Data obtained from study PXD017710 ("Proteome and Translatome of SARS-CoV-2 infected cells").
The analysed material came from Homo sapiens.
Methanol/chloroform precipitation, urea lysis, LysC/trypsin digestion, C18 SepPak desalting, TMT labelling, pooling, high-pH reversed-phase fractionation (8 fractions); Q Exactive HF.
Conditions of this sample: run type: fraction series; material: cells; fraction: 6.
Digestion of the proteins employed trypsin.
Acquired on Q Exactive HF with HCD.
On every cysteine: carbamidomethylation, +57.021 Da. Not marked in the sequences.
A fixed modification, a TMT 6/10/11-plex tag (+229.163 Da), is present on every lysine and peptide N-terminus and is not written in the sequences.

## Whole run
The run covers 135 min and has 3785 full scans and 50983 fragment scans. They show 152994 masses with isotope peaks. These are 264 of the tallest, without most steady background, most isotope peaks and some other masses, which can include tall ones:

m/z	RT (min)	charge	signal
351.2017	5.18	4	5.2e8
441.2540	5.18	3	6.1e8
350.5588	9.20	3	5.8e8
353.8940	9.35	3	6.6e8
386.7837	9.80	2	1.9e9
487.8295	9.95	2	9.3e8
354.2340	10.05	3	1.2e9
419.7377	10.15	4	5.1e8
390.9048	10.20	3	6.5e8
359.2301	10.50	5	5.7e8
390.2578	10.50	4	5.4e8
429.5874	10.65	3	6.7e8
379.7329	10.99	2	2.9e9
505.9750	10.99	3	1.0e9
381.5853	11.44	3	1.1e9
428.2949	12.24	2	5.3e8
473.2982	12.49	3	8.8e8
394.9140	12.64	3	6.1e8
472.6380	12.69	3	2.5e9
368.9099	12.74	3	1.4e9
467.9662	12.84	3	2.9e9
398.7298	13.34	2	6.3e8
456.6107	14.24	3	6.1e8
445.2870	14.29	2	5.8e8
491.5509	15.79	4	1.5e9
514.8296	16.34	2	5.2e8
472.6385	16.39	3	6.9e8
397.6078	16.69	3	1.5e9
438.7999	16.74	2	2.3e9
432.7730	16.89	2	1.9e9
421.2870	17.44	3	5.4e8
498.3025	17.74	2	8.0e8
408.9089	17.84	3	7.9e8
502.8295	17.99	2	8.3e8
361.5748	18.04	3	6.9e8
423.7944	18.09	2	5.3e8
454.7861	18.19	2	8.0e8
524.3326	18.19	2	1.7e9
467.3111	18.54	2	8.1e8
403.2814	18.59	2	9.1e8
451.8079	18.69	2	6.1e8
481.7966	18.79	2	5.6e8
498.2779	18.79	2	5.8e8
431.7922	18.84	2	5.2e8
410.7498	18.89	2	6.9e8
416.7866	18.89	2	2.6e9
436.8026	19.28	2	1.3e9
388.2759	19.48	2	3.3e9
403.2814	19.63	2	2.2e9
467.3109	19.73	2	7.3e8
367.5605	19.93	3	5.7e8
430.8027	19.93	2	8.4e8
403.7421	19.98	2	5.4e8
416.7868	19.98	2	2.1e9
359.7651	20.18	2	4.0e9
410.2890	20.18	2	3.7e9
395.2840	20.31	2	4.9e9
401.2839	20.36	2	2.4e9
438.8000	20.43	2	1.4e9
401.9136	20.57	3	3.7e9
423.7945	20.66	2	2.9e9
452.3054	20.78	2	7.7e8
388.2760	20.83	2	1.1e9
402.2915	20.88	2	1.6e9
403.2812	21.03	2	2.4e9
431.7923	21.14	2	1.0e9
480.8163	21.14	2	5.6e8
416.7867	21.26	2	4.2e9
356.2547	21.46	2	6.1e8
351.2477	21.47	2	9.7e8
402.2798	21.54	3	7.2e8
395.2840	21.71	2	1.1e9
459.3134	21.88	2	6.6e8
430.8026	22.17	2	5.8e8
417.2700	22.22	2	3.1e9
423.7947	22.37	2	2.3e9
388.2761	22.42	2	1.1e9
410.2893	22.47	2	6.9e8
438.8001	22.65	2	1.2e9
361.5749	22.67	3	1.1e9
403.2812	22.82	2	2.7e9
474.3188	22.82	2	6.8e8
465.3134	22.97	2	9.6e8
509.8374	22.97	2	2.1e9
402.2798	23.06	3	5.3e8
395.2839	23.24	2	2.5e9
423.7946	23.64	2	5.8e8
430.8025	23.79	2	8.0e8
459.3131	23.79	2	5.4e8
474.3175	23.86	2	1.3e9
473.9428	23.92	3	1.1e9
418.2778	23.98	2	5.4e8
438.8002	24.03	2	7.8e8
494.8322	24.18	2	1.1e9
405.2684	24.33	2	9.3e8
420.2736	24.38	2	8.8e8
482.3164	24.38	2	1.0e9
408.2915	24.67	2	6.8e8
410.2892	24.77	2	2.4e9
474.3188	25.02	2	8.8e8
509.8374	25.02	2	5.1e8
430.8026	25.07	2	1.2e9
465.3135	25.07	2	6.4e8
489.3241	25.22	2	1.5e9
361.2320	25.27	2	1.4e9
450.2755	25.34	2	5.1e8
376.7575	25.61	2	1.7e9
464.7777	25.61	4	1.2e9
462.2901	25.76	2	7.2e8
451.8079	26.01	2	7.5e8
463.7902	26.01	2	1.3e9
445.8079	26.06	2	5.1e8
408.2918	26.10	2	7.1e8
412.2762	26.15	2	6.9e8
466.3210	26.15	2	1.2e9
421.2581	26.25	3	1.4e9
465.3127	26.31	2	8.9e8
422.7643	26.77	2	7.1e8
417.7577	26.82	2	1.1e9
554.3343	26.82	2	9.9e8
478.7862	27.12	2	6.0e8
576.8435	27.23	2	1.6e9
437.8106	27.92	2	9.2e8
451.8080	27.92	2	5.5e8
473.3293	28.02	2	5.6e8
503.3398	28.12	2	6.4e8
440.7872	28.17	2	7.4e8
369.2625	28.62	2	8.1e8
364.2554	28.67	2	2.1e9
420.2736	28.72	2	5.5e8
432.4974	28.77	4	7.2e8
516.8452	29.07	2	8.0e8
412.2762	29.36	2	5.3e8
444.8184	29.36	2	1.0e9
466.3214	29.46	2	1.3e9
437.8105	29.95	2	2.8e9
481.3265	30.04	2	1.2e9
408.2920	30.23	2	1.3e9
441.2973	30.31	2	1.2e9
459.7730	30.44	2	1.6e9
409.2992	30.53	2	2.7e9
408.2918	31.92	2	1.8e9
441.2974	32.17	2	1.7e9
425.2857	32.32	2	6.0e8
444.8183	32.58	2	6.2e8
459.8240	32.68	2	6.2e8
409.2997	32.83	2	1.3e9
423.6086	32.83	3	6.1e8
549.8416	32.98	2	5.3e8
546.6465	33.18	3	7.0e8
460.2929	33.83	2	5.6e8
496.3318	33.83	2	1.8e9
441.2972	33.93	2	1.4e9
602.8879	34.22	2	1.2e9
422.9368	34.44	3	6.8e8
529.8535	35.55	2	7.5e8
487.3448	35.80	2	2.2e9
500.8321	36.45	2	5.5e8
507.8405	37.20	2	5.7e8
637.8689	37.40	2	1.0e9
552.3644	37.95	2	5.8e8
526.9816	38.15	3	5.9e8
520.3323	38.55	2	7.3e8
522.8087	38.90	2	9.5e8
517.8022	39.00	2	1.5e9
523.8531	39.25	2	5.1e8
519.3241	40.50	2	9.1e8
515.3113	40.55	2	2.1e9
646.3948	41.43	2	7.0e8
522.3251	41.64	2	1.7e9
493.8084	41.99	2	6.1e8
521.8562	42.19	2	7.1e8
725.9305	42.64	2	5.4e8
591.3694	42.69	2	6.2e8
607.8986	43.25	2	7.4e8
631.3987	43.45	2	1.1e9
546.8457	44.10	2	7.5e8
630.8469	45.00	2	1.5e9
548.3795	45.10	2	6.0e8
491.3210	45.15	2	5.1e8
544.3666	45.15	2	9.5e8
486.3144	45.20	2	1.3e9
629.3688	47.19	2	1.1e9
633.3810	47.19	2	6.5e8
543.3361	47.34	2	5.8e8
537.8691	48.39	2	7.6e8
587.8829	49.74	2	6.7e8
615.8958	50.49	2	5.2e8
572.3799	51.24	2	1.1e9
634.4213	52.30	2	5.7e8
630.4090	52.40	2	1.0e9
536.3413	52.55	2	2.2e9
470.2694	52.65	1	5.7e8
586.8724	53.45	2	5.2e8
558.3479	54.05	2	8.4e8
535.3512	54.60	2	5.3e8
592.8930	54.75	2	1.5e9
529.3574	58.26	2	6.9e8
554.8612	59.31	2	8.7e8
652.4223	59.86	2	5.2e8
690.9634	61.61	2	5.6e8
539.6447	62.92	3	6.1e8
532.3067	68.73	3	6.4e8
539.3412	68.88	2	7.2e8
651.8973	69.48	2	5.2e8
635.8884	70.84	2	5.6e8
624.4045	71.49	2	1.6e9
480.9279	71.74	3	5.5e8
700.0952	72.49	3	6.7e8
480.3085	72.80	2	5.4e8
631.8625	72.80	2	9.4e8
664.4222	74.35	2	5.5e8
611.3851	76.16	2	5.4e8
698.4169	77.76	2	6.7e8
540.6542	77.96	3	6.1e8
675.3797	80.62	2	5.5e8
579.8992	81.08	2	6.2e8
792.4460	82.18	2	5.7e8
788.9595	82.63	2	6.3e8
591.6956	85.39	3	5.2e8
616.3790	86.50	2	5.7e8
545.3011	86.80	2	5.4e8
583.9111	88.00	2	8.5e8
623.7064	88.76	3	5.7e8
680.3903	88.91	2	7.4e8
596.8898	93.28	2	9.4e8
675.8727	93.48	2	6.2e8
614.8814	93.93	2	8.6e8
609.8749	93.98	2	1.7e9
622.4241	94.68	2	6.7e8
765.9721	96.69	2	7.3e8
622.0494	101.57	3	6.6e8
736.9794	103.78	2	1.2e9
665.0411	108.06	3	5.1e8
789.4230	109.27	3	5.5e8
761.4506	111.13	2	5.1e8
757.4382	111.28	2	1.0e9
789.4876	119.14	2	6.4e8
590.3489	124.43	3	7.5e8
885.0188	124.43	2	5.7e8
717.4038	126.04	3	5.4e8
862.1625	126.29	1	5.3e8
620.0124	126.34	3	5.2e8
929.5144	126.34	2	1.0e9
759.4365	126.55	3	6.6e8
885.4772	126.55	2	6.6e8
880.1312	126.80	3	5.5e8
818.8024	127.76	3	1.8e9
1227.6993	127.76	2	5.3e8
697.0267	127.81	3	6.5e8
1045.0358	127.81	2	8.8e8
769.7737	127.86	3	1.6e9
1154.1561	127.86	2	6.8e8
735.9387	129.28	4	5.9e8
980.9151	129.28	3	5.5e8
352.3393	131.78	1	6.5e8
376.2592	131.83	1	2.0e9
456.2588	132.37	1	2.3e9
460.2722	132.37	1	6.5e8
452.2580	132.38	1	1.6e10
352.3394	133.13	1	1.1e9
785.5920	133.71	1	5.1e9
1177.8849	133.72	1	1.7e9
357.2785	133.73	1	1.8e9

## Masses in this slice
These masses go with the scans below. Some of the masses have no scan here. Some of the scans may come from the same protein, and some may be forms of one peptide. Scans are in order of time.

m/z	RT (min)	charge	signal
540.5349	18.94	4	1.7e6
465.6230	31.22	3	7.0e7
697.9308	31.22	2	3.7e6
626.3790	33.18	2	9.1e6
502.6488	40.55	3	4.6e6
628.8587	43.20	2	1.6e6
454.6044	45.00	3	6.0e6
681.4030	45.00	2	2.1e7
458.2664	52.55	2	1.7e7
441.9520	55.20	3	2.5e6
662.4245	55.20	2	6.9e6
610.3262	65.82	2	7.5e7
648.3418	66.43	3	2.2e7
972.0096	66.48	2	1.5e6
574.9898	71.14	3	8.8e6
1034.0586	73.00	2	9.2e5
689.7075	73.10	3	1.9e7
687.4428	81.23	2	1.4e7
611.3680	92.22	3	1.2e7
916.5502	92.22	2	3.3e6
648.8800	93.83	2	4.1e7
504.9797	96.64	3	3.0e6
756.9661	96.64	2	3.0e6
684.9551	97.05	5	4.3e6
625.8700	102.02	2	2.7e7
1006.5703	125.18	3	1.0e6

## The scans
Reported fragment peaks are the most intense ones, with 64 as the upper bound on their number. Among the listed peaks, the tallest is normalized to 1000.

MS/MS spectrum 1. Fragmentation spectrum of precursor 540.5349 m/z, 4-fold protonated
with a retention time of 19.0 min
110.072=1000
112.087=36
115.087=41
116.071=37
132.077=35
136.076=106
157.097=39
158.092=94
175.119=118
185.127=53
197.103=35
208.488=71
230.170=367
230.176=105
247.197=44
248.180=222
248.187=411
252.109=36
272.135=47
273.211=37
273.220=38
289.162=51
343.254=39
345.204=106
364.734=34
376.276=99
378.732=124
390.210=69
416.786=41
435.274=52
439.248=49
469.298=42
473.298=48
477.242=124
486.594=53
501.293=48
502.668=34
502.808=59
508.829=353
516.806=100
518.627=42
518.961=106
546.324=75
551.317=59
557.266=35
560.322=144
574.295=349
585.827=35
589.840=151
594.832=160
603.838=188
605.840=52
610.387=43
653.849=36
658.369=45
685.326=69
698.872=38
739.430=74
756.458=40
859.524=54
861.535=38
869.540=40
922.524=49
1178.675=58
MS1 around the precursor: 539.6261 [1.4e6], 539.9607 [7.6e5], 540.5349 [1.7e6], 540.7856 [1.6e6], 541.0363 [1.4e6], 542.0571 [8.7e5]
Peptide call: LRQEIYSSHNQPSTGGR, 99%
Source protein: Protein POF1B (POF1B, Q8WVV4)
Peak assignments: 110.072 [Imm-H]; 230.170 [cleaved tag]; 574.295 [y_6]; 603.838 [b_8²⁺]; 594.832 [b_8-H2O²⁺]; 560.322 [b_7²⁺]; 378.732 [b_4²⁺]; 477.242 [y_5]; 175.119 [y_1]; 136.076 [Imm-Y]; 516.806 [b_6²⁺]; 158.092 [y_1-NH3]; 739.430 [b_4-NH3]; 685.326 [y_7-NH3]; 390.210 [y_4]; 551.317 [b_7-H2O²⁺]; 486.594 [b_10³⁺]; 435.274 [b_5²⁺]; 289.162 [y_3]; 272.135 [y_3-NH3]; 610.387 [b_3-NH3]; 869.540 [b_5]; 756.458 [b_4]; 343.254 [b_1]; 112.087 [Imm-R-NH3]; 252.109 [HN internal]; 557.266 [y_6-NH3]

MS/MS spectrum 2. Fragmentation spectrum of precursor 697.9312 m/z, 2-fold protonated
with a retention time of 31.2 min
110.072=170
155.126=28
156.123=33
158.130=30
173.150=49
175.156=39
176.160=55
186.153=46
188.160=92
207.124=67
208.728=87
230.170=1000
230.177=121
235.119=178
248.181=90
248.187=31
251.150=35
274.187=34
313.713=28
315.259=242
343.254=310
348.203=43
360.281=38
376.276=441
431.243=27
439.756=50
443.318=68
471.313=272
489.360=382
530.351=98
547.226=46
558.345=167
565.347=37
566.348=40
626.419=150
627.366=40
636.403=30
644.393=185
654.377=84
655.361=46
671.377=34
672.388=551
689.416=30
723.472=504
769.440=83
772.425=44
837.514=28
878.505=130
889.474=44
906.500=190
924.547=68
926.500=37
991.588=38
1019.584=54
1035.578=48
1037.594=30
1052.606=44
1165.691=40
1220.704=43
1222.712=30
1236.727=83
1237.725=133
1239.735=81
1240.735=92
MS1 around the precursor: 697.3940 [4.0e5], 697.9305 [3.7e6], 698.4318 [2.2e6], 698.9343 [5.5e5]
Peptide call: LQSNPHLK, 99%
Source protein: Aminoacylase-1 (ACY1, Q03154)
Peak assignments: 230.170 [cleaved tag]; 672.388 [b_4]; 723.472 [y_4]; 376.276 [y_1]; 489.360 [y_2]; 343.254 [b_1]; 471.313 [b_2]; 315.259 [a_1]; 906.500 [b_6]; 644.393 [a_4]; 235.119 [PH internal]; 110.072 [Imm-H]; 558.345 [b_3]; 626.419 [y_3]; 878.505 [a_6]; 530.351 [a_3]; 654.377 [b_4-H2O]; 769.440 [b_5]; 924.547 [y_6]; 443.318 [a_2]; 207.124 [PH-CO internal]; 1019.584 [b_7]; 1035.578 [y_7-NH3]; 655.361 [b_4-NH3]; 1052.606 [y_7]; 889.474 [b_6-NH3]; 348.203 [PHL internal]; 991.588 [a_7]; 251.150 [HL internal]; 689.416 [prec-NH3²⁺]; 837.514 [y_5]

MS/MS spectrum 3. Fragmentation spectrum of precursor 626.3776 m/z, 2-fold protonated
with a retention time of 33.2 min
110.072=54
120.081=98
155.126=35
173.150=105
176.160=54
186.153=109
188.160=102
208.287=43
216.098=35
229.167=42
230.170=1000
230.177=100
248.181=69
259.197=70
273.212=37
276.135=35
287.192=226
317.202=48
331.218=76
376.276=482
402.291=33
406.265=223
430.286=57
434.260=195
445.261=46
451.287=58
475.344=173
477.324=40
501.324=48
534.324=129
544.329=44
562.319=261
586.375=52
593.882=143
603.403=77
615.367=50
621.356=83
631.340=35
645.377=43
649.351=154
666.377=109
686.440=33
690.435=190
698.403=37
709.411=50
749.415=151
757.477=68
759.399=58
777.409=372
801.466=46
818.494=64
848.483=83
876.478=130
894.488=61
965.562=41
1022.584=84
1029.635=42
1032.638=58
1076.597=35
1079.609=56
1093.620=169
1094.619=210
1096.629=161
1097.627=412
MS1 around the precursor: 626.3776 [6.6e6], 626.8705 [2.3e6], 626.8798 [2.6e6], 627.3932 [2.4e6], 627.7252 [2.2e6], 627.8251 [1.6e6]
Peptide call: GFQSQVK, 99%
Source protein: Ribosomal RNA-processing protein 8 (RRP8, O43159)
Peak assignments: 230.170 [cleaved tag]; 376.276 [y_1]; 777.409 [b_5]; 562.319 [b_3]; 287.192 [b_1]; 406.265 [a_2]; 434.260 [b_2]; 690.435 [y_4]; 475.344 [y_2]; 649.351 [b_4]; 749.415 [a_5]; 876.478 [b_6]; 534.324 [a_3]; 120.081 [Imm-F]; 621.356 [a_4]; 848.483 [a_6]; 603.403 [y_3]; 259.197 [a_1]; 818.494 [y_5]; 759.399 [b_5-H2O]; 586.375 [y_3-NH3]; 801.466 [y_5-NH3]; 965.562 [y_6]; 276.135 [FQ internal]; 631.340 [b_4-H2O]; 216.098 [QS internal]

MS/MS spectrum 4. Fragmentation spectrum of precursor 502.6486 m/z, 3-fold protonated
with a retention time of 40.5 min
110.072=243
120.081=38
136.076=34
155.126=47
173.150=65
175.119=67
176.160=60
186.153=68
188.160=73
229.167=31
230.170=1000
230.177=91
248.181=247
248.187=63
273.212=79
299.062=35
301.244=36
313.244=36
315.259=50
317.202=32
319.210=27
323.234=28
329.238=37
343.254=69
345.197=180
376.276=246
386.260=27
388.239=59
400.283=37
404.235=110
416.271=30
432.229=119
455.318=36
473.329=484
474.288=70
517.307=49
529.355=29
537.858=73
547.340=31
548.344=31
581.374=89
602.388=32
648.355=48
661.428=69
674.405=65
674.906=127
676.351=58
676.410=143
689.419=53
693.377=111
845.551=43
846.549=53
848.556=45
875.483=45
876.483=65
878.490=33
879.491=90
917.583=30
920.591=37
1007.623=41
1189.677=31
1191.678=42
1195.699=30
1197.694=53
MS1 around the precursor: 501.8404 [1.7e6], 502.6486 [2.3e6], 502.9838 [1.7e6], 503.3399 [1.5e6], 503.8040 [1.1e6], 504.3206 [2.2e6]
Peptide call: DSPFKPK, 99%
Source protein: Retinoblastoma-binding protein 5 (RBBP5, Q15291)
Peak assignments: 230.170 [cleaved tag]; 473.329 [y_2]; 376.276 [y_1]; 345.197 [b_1]; 432.229 [b_2]; 404.235 [a_2]; 581.374 [y_6²⁺]; 537.858 [y_5²⁺]; 676.351 [b_4]; 689.419 [SPFK internal]; 517.307 [b_5²⁺]; 648.355 [a_4]; 120.081 [Imm-F]; 455.318 [y_2-H2O]; 317.202 [a_1]; 602.388 [PFK internal]

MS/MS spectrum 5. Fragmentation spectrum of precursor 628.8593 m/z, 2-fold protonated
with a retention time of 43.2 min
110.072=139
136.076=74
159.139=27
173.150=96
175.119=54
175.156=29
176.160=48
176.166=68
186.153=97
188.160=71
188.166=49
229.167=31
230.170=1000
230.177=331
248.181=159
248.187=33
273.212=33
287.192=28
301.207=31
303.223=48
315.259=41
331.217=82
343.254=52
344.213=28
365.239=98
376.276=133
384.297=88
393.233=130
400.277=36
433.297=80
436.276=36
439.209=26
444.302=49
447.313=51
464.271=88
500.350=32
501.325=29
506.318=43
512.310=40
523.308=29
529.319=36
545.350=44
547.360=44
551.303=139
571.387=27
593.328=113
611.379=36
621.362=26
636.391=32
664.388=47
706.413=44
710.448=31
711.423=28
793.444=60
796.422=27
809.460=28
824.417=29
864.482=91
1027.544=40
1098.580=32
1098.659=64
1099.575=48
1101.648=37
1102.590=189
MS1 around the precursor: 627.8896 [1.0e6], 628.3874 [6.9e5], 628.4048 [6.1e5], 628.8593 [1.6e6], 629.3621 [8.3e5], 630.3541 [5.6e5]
Peptide call: YASLCGK, 99%
Source protein: Serine/threonine-protein kinase mTOR (MTOR, P42345)
Peak assignments: 230.170 [cleaved tag]; 551.303 [b_3]; 376.276 [y_1]; 393.233 [b_1]; 593.328 [y_3]; 365.239 [a_1]; 864.482 [y_6]; 464.271 [b_2]; 433.297 [y_2]; 136.076 [Imm-Y]; 793.444 [y_5]; 664.388 [b_4]; 706.413 [y_4]; 436.276 [a_2]; 636.391 [a_4]; 824.417 [b_5]; 523.308 [a_3]; 796.422 [a_5]

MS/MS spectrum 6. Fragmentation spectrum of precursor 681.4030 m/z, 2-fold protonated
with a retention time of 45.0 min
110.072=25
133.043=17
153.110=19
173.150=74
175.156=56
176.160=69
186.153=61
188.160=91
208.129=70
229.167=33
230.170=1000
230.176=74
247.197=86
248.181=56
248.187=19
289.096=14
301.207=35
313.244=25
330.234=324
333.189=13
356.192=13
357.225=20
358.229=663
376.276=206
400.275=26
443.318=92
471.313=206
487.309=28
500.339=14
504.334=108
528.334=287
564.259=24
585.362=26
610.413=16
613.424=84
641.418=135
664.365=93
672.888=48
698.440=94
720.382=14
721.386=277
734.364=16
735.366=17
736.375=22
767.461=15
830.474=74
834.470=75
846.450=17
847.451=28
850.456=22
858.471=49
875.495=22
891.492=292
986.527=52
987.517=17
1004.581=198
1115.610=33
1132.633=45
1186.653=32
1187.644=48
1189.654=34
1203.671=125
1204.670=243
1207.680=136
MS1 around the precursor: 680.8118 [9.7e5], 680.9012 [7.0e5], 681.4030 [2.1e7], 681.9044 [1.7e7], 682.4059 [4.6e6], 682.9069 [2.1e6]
Peptide call: QLGLGCQK, 99%
Source protein: Aminoacylase-1 (ACY1, Q03154)
Peak assignments: 230.170 [cleaved tag]; 358.229 [b_1]; 330.234 [a_1]; 891.492 [y_6]; 528.334 [b_3]; 721.386 [y_4]; 471.313 [b_2]; 376.276 [y_1]; 1004.581 [y_7]; 641.418 [b_4]; 504.334 [y_2]; 698.440 [b_5]; 664.365 [y_3]; 443.318 [a_2]; 613.424 [a_4]; 834.470 [y_5]; 830.474 [a_6]; 986.527 [b_7]; 858.471 [b_6]; 672.888 [prec-NH3²⁺]; 487.309 [y_2-NH3]; 133.043 [Imm-C(cam)]; 500.339 [a_3]; 289.096 [CQ internal]

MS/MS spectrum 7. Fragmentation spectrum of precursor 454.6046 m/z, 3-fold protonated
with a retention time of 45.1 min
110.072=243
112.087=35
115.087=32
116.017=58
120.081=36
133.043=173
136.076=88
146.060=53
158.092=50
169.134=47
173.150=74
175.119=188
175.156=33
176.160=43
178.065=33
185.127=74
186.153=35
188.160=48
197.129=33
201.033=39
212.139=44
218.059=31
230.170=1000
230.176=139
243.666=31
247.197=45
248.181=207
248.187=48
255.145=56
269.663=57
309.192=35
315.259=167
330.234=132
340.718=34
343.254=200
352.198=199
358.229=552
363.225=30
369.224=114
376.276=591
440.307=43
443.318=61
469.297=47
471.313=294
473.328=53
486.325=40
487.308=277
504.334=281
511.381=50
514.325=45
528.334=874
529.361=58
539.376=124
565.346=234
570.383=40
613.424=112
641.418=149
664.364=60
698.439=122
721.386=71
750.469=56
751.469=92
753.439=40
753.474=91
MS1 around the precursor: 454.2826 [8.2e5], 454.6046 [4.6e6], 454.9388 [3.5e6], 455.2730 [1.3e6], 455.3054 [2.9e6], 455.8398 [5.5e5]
Same neutral mass as scan 6, at another charge and at about the same time. The peaks in common include scan 6's b_2, b_3, b_4, b_5, y_1, y_2, y_3 and y_4.
Peptide call: QLGLGCQK, 99%
Source protein: Aminoacylase-1 (ACY1, Q03154)
Peak assignments: 230.170 [cleaved tag]; 528.334 [b_3]; 376.276 [y_1]; 358.229 [b_1]; 471.313 [b_2]; 504.334 [y_2]; 487.308 [y_2-NH3]; 133.043 [Imm-C(cam)]; 641.418 [b_4]; 330.234 [a_1]; 698.439 [b_5]; 613.424 [a_4]; 721.386 [y_4]; 443.318 [a_2]; 664.364 [y_3]; 486.325 [y_2-H2O]; 218.059 [GC internal]

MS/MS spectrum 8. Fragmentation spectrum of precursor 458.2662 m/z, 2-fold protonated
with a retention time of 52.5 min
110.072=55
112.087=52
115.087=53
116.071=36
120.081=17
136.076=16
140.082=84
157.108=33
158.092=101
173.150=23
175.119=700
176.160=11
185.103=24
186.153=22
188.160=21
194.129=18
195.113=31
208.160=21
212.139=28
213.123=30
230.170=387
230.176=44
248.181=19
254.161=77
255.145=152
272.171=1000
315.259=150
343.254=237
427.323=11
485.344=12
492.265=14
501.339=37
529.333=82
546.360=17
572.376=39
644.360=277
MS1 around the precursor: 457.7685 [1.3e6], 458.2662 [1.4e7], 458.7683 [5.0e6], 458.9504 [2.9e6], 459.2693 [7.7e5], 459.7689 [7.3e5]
Peptide call: none found

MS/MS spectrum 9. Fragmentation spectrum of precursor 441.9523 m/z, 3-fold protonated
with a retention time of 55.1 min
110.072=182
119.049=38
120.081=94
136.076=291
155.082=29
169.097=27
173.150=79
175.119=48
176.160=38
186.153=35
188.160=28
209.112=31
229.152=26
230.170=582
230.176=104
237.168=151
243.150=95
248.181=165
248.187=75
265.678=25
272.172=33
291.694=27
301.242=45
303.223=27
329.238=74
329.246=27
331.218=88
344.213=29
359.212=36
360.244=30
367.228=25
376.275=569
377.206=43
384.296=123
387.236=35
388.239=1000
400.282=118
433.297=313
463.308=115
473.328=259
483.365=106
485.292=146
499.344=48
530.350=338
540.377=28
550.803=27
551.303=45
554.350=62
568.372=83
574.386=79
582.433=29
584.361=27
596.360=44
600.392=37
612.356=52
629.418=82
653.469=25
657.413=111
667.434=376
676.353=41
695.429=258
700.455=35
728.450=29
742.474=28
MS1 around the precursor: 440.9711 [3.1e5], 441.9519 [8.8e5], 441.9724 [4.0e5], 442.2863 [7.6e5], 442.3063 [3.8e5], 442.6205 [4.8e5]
Peptide call: TGPPLVGPK, 99%
Source protein: Ribosomal RNA-processing protein 8 (RRP8, O43159)
Peak assignments: 388.239 [b_2]; 230.170 [cleaved tag]; 376.275 [y_1]; 667.434 [a_5]; 530.350 [y_3]; 473.328 [y_2]; 695.429 [b_5]; 237.168 [y_2²⁺]; 485.292 [b_3]; 331.218 [b_1]; 629.418 [y_4]; 360.244 [a_2]; 155.082 [GP internal]; 303.223 [a_1]; 265.678 [y_3²⁺]

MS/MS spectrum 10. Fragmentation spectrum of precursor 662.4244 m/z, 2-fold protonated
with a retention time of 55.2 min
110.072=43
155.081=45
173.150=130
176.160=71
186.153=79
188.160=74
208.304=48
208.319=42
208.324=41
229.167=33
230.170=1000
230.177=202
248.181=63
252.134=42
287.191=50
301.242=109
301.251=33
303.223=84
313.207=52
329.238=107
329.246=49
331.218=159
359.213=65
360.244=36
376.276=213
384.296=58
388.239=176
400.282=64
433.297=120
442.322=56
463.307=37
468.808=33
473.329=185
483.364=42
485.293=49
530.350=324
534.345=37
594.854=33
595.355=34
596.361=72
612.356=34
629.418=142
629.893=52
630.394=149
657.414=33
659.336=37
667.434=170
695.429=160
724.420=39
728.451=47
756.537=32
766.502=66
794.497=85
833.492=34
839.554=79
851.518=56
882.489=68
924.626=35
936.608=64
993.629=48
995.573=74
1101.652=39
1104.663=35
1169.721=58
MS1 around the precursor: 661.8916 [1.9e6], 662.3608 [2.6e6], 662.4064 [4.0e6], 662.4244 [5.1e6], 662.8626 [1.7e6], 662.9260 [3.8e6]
The same neutral mass as scan 9, in a different charge state and at about the same time. The peaks in common include scan 9's b_1, b_2, b_3, b_5, y_1, y_2, y_3 and y_4.
Peptide call: TGPPLVGPK, 99%
Source protein: Ribosomal RNA-processing protein 8 (RRP8, O43159)
Peak assignments: 230.170 [cleaved tag]; 530.350 [y_3]; 376.276 [y_1]; 473.329 [y_2]; 388.239 [b_2]; 667.434 [a_5]; 695.429 [b_5]; 331.218 [b_1]; 629.418 [y_4]; 794.497 [b_6]; 303.223 [a_1]; 839.554 [y_6]; 766.502 [a_6]; 936.608 [y_7]; 851.518 [b_7]; 485.293 [b_3]; 993.629 [y_8]; 252.134 [GPP internal]; 360.244 [a_2]; 468.808 [y_7²⁺]

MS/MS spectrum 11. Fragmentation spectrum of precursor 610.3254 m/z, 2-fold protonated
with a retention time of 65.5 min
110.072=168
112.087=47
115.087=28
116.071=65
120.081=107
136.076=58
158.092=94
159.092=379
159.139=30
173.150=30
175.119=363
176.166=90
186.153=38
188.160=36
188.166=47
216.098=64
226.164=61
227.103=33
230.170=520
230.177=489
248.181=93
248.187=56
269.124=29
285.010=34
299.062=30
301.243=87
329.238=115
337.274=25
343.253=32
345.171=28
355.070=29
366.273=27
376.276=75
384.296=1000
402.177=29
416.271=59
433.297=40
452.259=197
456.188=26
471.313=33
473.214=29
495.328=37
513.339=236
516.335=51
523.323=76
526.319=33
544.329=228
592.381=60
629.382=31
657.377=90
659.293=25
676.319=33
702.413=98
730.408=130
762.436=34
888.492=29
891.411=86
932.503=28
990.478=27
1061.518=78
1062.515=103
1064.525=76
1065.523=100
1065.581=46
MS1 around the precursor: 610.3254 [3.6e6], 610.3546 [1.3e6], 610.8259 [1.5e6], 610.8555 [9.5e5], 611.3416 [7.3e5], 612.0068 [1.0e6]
Peptide call: VSQWWER, 98%
Source protein: Very-long-chain (3R)-3-hydroxyacyl-CoA dehydratase 3 (HACD3, Q9P035)
Peak assignments: 230.170 [cleaved tag]; 159.092 [Imm-W]; 175.119 [y_1]; 544.329 [b_3]; 730.408 [b_4]; 329.238 [b_1]; 702.413 [a_4]; 158.092 [y_1-NH3]; 301.243 [a_1]; 891.411 [y_6]; 416.271 [b_2]; 516.335 [a_3]; 112.087 [Imm-R-NH3]; 526.319 [b_3-H2O]; 676.319 [y_4]; 402.177 [SQW internal]; 473.214 [y_3-NH3]; 659.293 [y_4-NH3]

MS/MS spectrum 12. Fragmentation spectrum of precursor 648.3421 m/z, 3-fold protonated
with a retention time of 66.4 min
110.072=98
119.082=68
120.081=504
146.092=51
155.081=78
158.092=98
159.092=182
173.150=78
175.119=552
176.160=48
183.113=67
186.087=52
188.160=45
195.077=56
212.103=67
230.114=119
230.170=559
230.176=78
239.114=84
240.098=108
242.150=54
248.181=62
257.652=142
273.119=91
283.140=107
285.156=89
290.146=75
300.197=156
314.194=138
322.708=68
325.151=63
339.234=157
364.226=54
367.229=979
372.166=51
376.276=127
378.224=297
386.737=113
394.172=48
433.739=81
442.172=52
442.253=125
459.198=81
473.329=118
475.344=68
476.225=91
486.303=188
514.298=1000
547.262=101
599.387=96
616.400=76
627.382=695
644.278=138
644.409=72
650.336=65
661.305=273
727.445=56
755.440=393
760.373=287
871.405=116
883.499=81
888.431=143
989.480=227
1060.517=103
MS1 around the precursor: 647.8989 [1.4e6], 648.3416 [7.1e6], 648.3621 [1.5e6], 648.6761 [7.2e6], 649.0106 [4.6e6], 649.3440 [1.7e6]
Peptide call: HFLQQATQVNAWDR, 99%
Source protein: Nuclear pore glycoprotein p62 (NUP62, P37198)
Peak assignments: 514.298 [b_2]; 367.229 [b_1]; 627.382 [b_3]; 230.170 [cleaved tag]; 175.119 [y_1]; 120.081 [Imm-F]; 755.440 [b_4]; 378.224 [b_4²⁺]; 760.373 [y_6]; 661.305 [y_5]; 989.480 [y_8]; 486.303 [a_2]; 159.092 [Imm-W]; 339.234 [a_1]; 888.431 [y_7]; 257.652 [b_2²⁺]; 314.194 [b_3²⁺]; 644.278 [y_5-NH3]; 442.253 [b_5²⁺]; 230.114 [TQ internal]; 871.405 [y_7-NH3]; 1060.517 [y_9]; 547.262 [y_4]; 158.092 [y_1-NH3]; 110.072 [Imm-H]; 599.387 [a_3]; 273.119 [y_2-NH3]; 476.225 [y_3]; 285.156 [VNA internal]; 459.198 [y_3-NH3]; 433.739 [b_5-NH3²⁺]; 883.499 [b_5]; 290.146 [y_2]; 212.103 [TQ-H2O internal]; 727.445 [a_4]; 242.150 [LQ internal]; 186.087 [NA internal]; 372.166 [NAW internal]

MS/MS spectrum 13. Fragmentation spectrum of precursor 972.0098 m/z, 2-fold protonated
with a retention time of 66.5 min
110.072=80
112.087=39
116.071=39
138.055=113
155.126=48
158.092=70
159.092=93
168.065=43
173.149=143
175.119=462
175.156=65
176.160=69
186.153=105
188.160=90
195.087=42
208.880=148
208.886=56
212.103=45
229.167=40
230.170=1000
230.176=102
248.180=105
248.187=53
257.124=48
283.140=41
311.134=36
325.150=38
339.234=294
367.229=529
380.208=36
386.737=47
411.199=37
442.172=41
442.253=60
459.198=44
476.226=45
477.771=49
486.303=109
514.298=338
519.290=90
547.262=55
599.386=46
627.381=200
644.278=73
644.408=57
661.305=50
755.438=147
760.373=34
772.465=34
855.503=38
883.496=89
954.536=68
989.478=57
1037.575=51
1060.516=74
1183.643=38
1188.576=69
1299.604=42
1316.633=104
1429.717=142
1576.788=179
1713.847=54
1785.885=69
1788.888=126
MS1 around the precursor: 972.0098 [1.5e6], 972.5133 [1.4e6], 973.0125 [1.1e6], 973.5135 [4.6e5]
Same neutral mass as scan 12, in a different charge state and at about the same time. The peaks in common include that scan's b_5, y_1, y_3, y_4, y_5, y_6, y_8 and y_9.
Peptide call: HFLQQATQVNAWDR, 99%
Source protein: Nuclear pore glycoprotein p62 (NUP62, P37198)
Peak assignments: 230.170 [cleaved tag]; 367.229 [b_1]; 175.119 [y_1]; 514.298 [b_2]; 339.234 [a_1]; 627.381 [b_3]; 1576.788 [y_13]; 755.438 [b_4]; 1429.717 [y_12]; 486.303 [a_2]; 1316.633 [y_11]; 159.092 [Imm-W]; 519.290 [b_7-H2O²⁺]; 883.496 [b_5]; 110.072 [Imm-H]; 1060.516 [y_9]; 644.278 [y_5-NH3]; 158.092 [y_1-NH3]; 1188.576 [y_10]; 954.536 [b_6]; 989.478 [y_8]; 547.262 [y_4]; 1037.575 [b_7-H2O]; 661.305 [y_5]; 257.124 [QQ internal]; 599.386 [a_3]; 476.226 [y_3]; 459.198 [y_3-NH3]; 1299.604 [y_11-NH3]; 112.087 [Imm-R-NH3]; 1183.643 [b_8]; 855.503 [a_5]; 760.373 [y_6]

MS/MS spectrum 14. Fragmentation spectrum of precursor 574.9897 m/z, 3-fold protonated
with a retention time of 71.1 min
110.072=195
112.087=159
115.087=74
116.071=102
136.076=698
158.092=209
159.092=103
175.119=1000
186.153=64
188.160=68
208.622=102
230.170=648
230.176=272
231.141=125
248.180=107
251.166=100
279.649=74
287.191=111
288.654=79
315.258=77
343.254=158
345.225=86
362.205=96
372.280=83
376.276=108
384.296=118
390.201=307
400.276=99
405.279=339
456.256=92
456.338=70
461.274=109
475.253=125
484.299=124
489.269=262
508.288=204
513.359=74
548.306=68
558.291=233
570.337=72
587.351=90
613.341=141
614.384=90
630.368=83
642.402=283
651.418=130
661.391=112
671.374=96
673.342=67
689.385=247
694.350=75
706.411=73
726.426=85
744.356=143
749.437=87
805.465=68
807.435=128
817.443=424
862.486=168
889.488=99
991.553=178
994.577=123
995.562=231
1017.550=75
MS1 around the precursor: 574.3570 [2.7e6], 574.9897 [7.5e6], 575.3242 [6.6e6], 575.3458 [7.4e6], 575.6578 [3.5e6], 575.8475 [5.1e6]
Peptide call: CVSIQYLEAVRR, 99%
Source protein: Aminoacylase-1 (ACY1, Q03154)
Peak assignments: 175.119 [y_1]; 136.076 [Imm-Y]; 230.170 [cleaved tag]; 817.443 [b_5]; 390.201 [b_1]; 489.269 [b_2]; 689.385 [b_4]; 558.291 [b_3-H2O]; 158.092 [y_1-NH3]; 112.087 [Imm-R-NH3]; 613.341 [y_5-NH3]; 484.299 [y_4-NH3]; 661.391 [a_4]; 461.274 [a_2]; 251.166 [y_4²⁺]; 889.488 [y_7-NH3]; 362.205 [a_1]; 671.374 [b_4-H2O]; 456.256 [EAVR internal]; 726.426 [y_6-NH3]; 630.368 [y_5]; 1017.550 [y_8-NH3]; 548.306 [a_3]

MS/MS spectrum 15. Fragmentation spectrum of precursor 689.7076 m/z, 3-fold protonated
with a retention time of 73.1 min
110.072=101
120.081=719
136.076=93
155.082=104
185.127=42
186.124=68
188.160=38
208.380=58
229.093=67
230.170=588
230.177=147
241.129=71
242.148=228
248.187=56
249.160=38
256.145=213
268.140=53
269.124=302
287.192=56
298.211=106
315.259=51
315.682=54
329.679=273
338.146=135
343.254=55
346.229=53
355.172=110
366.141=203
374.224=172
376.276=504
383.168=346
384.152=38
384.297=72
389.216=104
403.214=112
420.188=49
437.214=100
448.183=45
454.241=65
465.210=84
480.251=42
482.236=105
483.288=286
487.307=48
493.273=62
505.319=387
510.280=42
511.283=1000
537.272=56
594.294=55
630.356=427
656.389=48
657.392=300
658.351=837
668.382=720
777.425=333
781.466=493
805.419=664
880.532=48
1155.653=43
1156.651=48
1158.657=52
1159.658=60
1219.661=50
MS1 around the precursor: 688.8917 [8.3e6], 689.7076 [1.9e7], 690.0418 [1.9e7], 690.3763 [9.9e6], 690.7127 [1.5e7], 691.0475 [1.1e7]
Peptide call: GSHFFPGNNVIYEK, 99%
Source protein: Protein POF1B (POF1B, Q8WVV4)
Peak assignments: 511.283 [b_3]; 658.351 [b_4]; 668.382 [y_3]; 120.081 [Imm-F]; 805.419 [b_5]; 230.170 [cleaved tag]; 376.276 [y_1]; 781.466 [y_4]; 630.356 [a_4]; 505.319 [y_2]; 383.168 [PGNN internal]; 777.425 [a_5]; 269.124 [PGN internal]; 483.288 [a_3]; 329.679 [b_4²⁺]; 256.145 [b_3²⁺]; 374.224 [b_2]; 403.214 [b_5²⁺]; 482.236 [PGNNV internal]; 155.082 [PG internal]; 110.072 [Imm-H]; 136.076 [Imm-Y]; 229.093 [NN internal]; 493.273 [b_3-H2O]; 287.192 [b_1]; 537.272 [b_8²⁺]; 594.294 [b_9²⁺]; 346.229 [a_2]; 487.307 [y_2-H2O]; 880.532 [y_5]; 480.251 [b_7²⁺]

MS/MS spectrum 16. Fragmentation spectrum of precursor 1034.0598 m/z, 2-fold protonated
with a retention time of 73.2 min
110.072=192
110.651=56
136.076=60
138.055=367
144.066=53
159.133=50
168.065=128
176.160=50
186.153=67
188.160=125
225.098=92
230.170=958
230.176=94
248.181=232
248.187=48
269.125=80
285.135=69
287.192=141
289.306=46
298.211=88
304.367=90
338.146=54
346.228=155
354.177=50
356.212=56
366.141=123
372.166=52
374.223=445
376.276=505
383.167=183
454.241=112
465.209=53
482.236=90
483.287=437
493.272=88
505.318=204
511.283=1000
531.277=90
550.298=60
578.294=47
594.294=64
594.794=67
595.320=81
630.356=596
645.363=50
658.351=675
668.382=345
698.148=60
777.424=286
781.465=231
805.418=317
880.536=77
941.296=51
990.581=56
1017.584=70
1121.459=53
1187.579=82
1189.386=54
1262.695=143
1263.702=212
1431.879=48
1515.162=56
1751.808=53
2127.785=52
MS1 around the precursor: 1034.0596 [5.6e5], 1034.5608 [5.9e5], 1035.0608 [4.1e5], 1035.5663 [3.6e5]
The same neutral mass as scan 15, in a different charge state and at about the same time. Shared peaks include that scan's b_4, b_5, b_9²⁺, y_1, y_2, y_3, y_4 and y_5.
Peptide call: GSHFFPGNNVIYEK, 99%
Source protein: Protein POF1B (POF1B, Q8WVV4)
Peak assignments: 511.283 [b_3]; 230.170 [cleaved tag]; 658.351 [b_4]; 630.356 [a_4]; 376.276 [y_1]; 374.223 [b_2]; 483.287 [a_3]; 668.382 [y_3]; 805.418 [b_5]; 777.424 [a_5]; 781.465 [y_4]; 1263.702 [y_9 M+1]; 505.318 [y_2]; 110.072 [Imm-H]; 383.167 [PGNN internal]; 346.228 [a_2]; 1262.695 [y_9]; 287.192 [b_1]; 225.098 [SH internal]; 482.236 [PGNNV internal]; 493.272 [b_3-H2O]; 1187.579 [b_9]; 595.320 [PGNNVI internal]; 269.125 [PGN internal]; 880.536 [y_5]; 285.135 [HF internal]; 594.794 [b_9²⁺ M+1]; 594.294 [b_9²⁺]; 136.076 [Imm-Y]; 356.212 [b_2-H2O]; 372.166 [SHF internal]

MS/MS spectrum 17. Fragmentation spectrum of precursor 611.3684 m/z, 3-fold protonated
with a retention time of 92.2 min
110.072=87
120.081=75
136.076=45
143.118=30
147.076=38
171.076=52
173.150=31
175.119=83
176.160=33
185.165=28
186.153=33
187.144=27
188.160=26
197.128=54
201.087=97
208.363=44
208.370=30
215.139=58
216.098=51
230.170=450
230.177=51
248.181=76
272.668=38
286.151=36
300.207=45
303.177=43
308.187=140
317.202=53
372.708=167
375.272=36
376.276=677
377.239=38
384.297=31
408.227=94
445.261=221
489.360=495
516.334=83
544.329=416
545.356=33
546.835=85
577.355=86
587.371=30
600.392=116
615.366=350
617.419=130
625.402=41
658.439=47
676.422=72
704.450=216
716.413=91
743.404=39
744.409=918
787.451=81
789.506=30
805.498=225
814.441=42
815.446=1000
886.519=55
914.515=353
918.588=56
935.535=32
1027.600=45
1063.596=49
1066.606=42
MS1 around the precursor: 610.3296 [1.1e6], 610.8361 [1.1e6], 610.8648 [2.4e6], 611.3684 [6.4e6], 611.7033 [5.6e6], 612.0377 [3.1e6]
Peptide call: SQVAEAVLTSQLK, 99%
Source protein: Histidine--tRNA ligase, mitochondrial (HARS2, P49590)
Peak assignments: 815.446 [b_6]; 744.409 [b_5]; 376.276 [y_1]; 489.360 [y_2]; 230.170 [cleaved tag]; 544.329 [b_3]; 914.515 [b_7]; 615.366 [b_4]; 805.498 [y_5]; 445.261 [b_2]; 704.450 [y_4]; 617.419 [y_3]; 600.392 [y_3-NH3]; 201.087 [AE internal]; 716.413 [a_5]; 516.334 [a_3]; 787.451 [a_6]; 215.139 [LT internal]; 918.588 [y_6]; 886.519 [a_7]; 197.128 [LT-H2O internal]; 317.202 [b_1]; 216.098 [SQ internal]; 1027.600 [b_8]; 587.371 [a_4]; 187.144 [LT-CO internal]

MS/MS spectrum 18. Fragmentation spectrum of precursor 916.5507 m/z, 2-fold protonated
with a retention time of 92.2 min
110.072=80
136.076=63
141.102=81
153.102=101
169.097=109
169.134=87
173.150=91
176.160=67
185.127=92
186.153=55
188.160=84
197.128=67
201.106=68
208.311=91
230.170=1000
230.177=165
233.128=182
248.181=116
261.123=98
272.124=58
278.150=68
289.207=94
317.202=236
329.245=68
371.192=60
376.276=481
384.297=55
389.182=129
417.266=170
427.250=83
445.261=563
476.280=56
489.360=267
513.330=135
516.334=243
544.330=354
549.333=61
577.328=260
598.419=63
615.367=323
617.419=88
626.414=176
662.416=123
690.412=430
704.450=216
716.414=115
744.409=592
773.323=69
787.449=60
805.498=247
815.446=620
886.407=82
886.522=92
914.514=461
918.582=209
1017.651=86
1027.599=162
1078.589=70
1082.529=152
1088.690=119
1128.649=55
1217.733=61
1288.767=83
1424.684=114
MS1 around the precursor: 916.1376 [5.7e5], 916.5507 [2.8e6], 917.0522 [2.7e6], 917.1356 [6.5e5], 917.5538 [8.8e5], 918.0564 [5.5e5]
The same neutral mass as scan 17, at another charge and at about the same time. Recurring here: scan 17's b_7, b_8, y_1, y_2, y_3, y_4, y_5 and y_6.
Peptide call: SQVAEAVLTSQLK, 99%
Source protein: Histidine--tRNA ligase, mitochondrial (HARS2, P49590)
Peak assignments: 230.170 [cleaved tag]; 815.446 [b_6]; 744.409 [b_5]; 445.261 [b_2]; 376.276 [y_1]; 914.514 [b_7]; 544.330 [b_3]; 615.367 [b_4]; 489.360 [y_2]; 805.498 [y_5]; 516.334 [a_3]; 317.202 [b_1]; 704.450 [y_4]; 918.582 [y_6]; 417.266 [a_2]; 1027.599 [b_8]; 1088.690 [y_8]; 716.414 [a_5]; 289.207 [a_1]; 886.522 [a_7]; 617.419 [y_3]; 1017.651 [y_7]; 427.250 [b_2-H2O]; 1288.767 [y_10]; 1217.733 [y_9]; 371.192 [VAEA internal]; 787.449 [a_6]; 272.124 [AEA internal]; 1128.649 [b_9]

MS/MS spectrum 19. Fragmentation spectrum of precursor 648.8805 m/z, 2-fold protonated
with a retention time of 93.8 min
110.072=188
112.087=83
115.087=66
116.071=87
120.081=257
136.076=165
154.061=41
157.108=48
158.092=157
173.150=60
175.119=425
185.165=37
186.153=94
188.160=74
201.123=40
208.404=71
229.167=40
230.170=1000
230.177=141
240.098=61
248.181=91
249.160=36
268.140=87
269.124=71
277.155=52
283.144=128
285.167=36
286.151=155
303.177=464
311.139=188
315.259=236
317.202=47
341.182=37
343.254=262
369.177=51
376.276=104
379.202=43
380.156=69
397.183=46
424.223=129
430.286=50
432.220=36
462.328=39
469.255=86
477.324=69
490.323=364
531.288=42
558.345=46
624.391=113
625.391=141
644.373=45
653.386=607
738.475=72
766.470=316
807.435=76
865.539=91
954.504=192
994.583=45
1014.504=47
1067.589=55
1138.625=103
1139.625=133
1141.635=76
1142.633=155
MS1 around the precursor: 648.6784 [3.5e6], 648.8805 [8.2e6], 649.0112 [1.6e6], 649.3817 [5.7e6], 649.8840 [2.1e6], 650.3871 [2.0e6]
Peptide call: IFYIVEQR, 99%
Source protein: Histidine--tRNA ligase, mitochondrial (HARS2, P49590)
Peak assignments: 230.170 [cleaved tag]; 653.386 [b_3]; 303.177 [y_2]; 175.119 [y_1]; 490.323 [b_2]; 766.470 [b_4]; 343.254 [b_1]; 120.081 [Imm-F]; 315.259 [a_1]; 954.504 [y_7]; 311.139 [FY internal]; 136.076 [Imm-Y]; 158.092 [y_1-NH3]; 286.151 [y_2-NH3]; 625.391 [a_3]; 424.223 [FYI internal]; 283.144 [FY-CO internal]; 865.539 [b_5]; 112.087 [Imm-R-NH3]; 807.435 [y_6]; 738.475 [a_4]; 277.155 [YI internal]; 157.108 [y_1-H2O]; 994.583 [b_6]; 644.373 [y_5]; 531.288 [y_4]; 462.328 [a_2]; 285.167 [y_2-H2O]; 249.160 [YI-CO internal]; 432.220 [y_3]

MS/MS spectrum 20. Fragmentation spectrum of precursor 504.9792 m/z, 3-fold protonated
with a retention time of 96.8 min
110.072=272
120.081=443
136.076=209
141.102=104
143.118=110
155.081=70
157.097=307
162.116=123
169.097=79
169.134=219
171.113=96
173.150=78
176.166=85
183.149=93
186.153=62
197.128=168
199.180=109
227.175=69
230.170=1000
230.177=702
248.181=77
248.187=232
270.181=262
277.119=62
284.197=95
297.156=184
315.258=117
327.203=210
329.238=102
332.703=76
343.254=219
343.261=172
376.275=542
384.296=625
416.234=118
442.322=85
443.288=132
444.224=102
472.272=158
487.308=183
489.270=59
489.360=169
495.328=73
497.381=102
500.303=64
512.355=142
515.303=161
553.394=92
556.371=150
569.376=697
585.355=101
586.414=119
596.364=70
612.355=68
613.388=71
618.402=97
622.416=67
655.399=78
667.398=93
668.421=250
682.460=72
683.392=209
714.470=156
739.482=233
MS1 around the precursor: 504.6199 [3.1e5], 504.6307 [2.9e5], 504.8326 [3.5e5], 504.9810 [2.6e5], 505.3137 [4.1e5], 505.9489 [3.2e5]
Peptide call: GEVPAMLPLK, 85%
Source protein: Transmembrane protein 223 (TMEM223, A0PJW6)
Peak assignments: 230.170 [cleaved tag]; 376.275 [y_1]; 683.392 [b_5]; 487.308 [a_3]; 489.360 [y_2]; 515.303 [b_3]; 586.414 [y_3]; 416.234 [b_2]; 655.399 [a_5]; 612.355 [b_4]

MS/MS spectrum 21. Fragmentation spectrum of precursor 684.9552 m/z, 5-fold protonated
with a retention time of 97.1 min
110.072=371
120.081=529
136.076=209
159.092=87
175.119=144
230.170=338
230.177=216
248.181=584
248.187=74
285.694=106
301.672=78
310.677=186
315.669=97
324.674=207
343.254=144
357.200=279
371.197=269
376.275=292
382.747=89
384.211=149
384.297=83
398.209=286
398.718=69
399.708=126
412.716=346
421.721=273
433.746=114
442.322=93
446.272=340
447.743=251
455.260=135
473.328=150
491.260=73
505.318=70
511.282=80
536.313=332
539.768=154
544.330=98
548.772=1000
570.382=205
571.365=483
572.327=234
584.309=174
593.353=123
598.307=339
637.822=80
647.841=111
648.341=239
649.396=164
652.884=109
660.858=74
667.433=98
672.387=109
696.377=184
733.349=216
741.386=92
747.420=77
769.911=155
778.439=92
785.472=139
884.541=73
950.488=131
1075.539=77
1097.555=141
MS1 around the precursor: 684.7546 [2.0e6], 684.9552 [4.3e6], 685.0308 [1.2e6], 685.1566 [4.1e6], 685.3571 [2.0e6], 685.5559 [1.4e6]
Peptide call: no peptide assigned

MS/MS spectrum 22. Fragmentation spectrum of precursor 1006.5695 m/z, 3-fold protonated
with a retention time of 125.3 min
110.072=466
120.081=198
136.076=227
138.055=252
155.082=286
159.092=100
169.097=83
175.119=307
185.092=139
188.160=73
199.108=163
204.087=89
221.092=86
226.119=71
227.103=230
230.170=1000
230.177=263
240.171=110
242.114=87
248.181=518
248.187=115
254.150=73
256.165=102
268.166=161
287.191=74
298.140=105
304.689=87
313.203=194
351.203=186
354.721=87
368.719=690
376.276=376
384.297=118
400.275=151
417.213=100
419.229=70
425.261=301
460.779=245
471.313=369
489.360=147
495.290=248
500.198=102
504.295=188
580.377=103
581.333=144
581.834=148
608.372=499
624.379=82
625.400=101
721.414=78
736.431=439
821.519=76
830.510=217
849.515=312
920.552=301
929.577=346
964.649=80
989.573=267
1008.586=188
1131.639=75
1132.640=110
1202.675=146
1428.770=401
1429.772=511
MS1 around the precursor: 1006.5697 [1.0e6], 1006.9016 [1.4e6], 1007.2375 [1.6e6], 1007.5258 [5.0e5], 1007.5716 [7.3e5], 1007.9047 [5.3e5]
Peptide call: GLAHQLASPGLTTLPEASDVGSITLALR, 99%
Source protein: Serine/threonine-protein kinase mTOR (MTOR, P42345)
Peak assignments: 230.170 [cleaved tag]; 368.719 [b_5²⁺]; 1429.772 [y_14 M+1]; 608.372 [b_4]; 110.072 [Imm-H]; 736.431 [b_5]; 1428.770 [y_14]; 471.313 [b_3]; 929.577 [y_9]; 849.515 [b_6]; 175.119 [y_1]; 920.552 [b_7]; 425.261 [b_6²⁺]; 155.082 [PG internal]; 989.573 [b_8-H2O]; 495.290 [b_8-H2O²⁺]; 460.779 [b_7²⁺]; 227.103 [PE internal]; 830.510 [y_8]; 504.295 [b_8²⁺]; 199.108 [PE-CO internal]; 268.166 [PGL internal]; 400.275 [b_2]; 581.834 [b_10²⁺ M+1]; 1202.675 [y_12]; 581.333 [b_10²⁺]; 185.092 [SP internal]; 298.140 [PEA internal]; 580.377 [a_4]; 500.198 [PEASD internal]; 304.689 [b_4²⁺]; 242.114 [SPG internal]; 821.519 [a_6]; 1131.639 [y_11]; 287.191 [b_1]

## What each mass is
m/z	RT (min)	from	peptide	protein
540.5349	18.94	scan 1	LRQEIYSSHNQPSTGGR	POF1B
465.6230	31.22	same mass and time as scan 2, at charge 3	LQSNPHLK	ACY1
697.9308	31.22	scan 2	LQSNPHLK	ACY1
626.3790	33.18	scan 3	GFQSQVK	RRP8
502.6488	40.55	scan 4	DSPFKPK	RBBP5
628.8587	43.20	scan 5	YASLCGK	MTOR
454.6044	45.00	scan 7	QLGLGCQK	ACY1
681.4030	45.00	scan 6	QLGLGCQK	ACY1
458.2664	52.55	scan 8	unlabelled	-
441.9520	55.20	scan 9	TGPPLVGPK	RRP8
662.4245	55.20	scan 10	TGPPLVGPK	RRP8
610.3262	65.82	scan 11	VSQWWER	HACD3
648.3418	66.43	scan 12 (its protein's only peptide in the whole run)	HFLQQATQVNAWDR	NUP62 (rests on one peptide)
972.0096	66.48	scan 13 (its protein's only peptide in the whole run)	HFLQQATQVNAWDR	NUP62 (rests on one peptide)
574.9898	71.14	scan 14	CVSIQYLEAVRR	ACY1
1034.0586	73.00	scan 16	GSHFFPGNNVIYEK	POF1B
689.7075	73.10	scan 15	GSHFFPGNNVIYEK	POF1B
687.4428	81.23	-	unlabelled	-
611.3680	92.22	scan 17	SQVAEAVLTSQLK	HARS2
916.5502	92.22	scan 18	SQVAEAVLTSQLK	HARS2
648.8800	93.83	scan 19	IFYIVEQR	HARS2
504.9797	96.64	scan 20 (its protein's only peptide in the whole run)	GEVPAMLPLK	TMEM223 (rests on one peptide)
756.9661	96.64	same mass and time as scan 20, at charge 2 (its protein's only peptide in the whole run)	GEVPAMLPLK	TMEM223 (rests on one peptide)
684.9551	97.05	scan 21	unlabelled	-
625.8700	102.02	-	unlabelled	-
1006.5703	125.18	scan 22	GLAHQLASPGLTTLPEASDVGSITLALR	MTOR

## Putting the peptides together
- Scans 1, 15 and 16: 2 peptides of Protein POF1B (POF1B, Q8WVV4). These scans cover residues 155-168 and 527-543 of its 589 residues.
- Scans 2, 6, 7 and 14: 3 peptides of Aminoacylase-1 (ACY1, Q03154). These scans cover residues 44-51, 116-127 and 237-244 of its 408 residues.
- Scans 3, 9 and 10: 2 peptides of Ribosomal RNA-processing protein 8 (RRP8, O43159). These scans cover residues 283-289 and 432-440 of its 456 residues.
- Scans 5 and 22: 2 peptides of Serine/threonine-protein kinase mTOR (MTOR, P42345). These scans cover residues 560-587 and 1656-1662 of its 2549 residues.
- Scans 17, 18 and 19: 2 peptides of Histidine--tRNA ligase, mitochondrial (HARS2, P49590). These scans cover residues 35-47 and 390-397 of its 506 residues.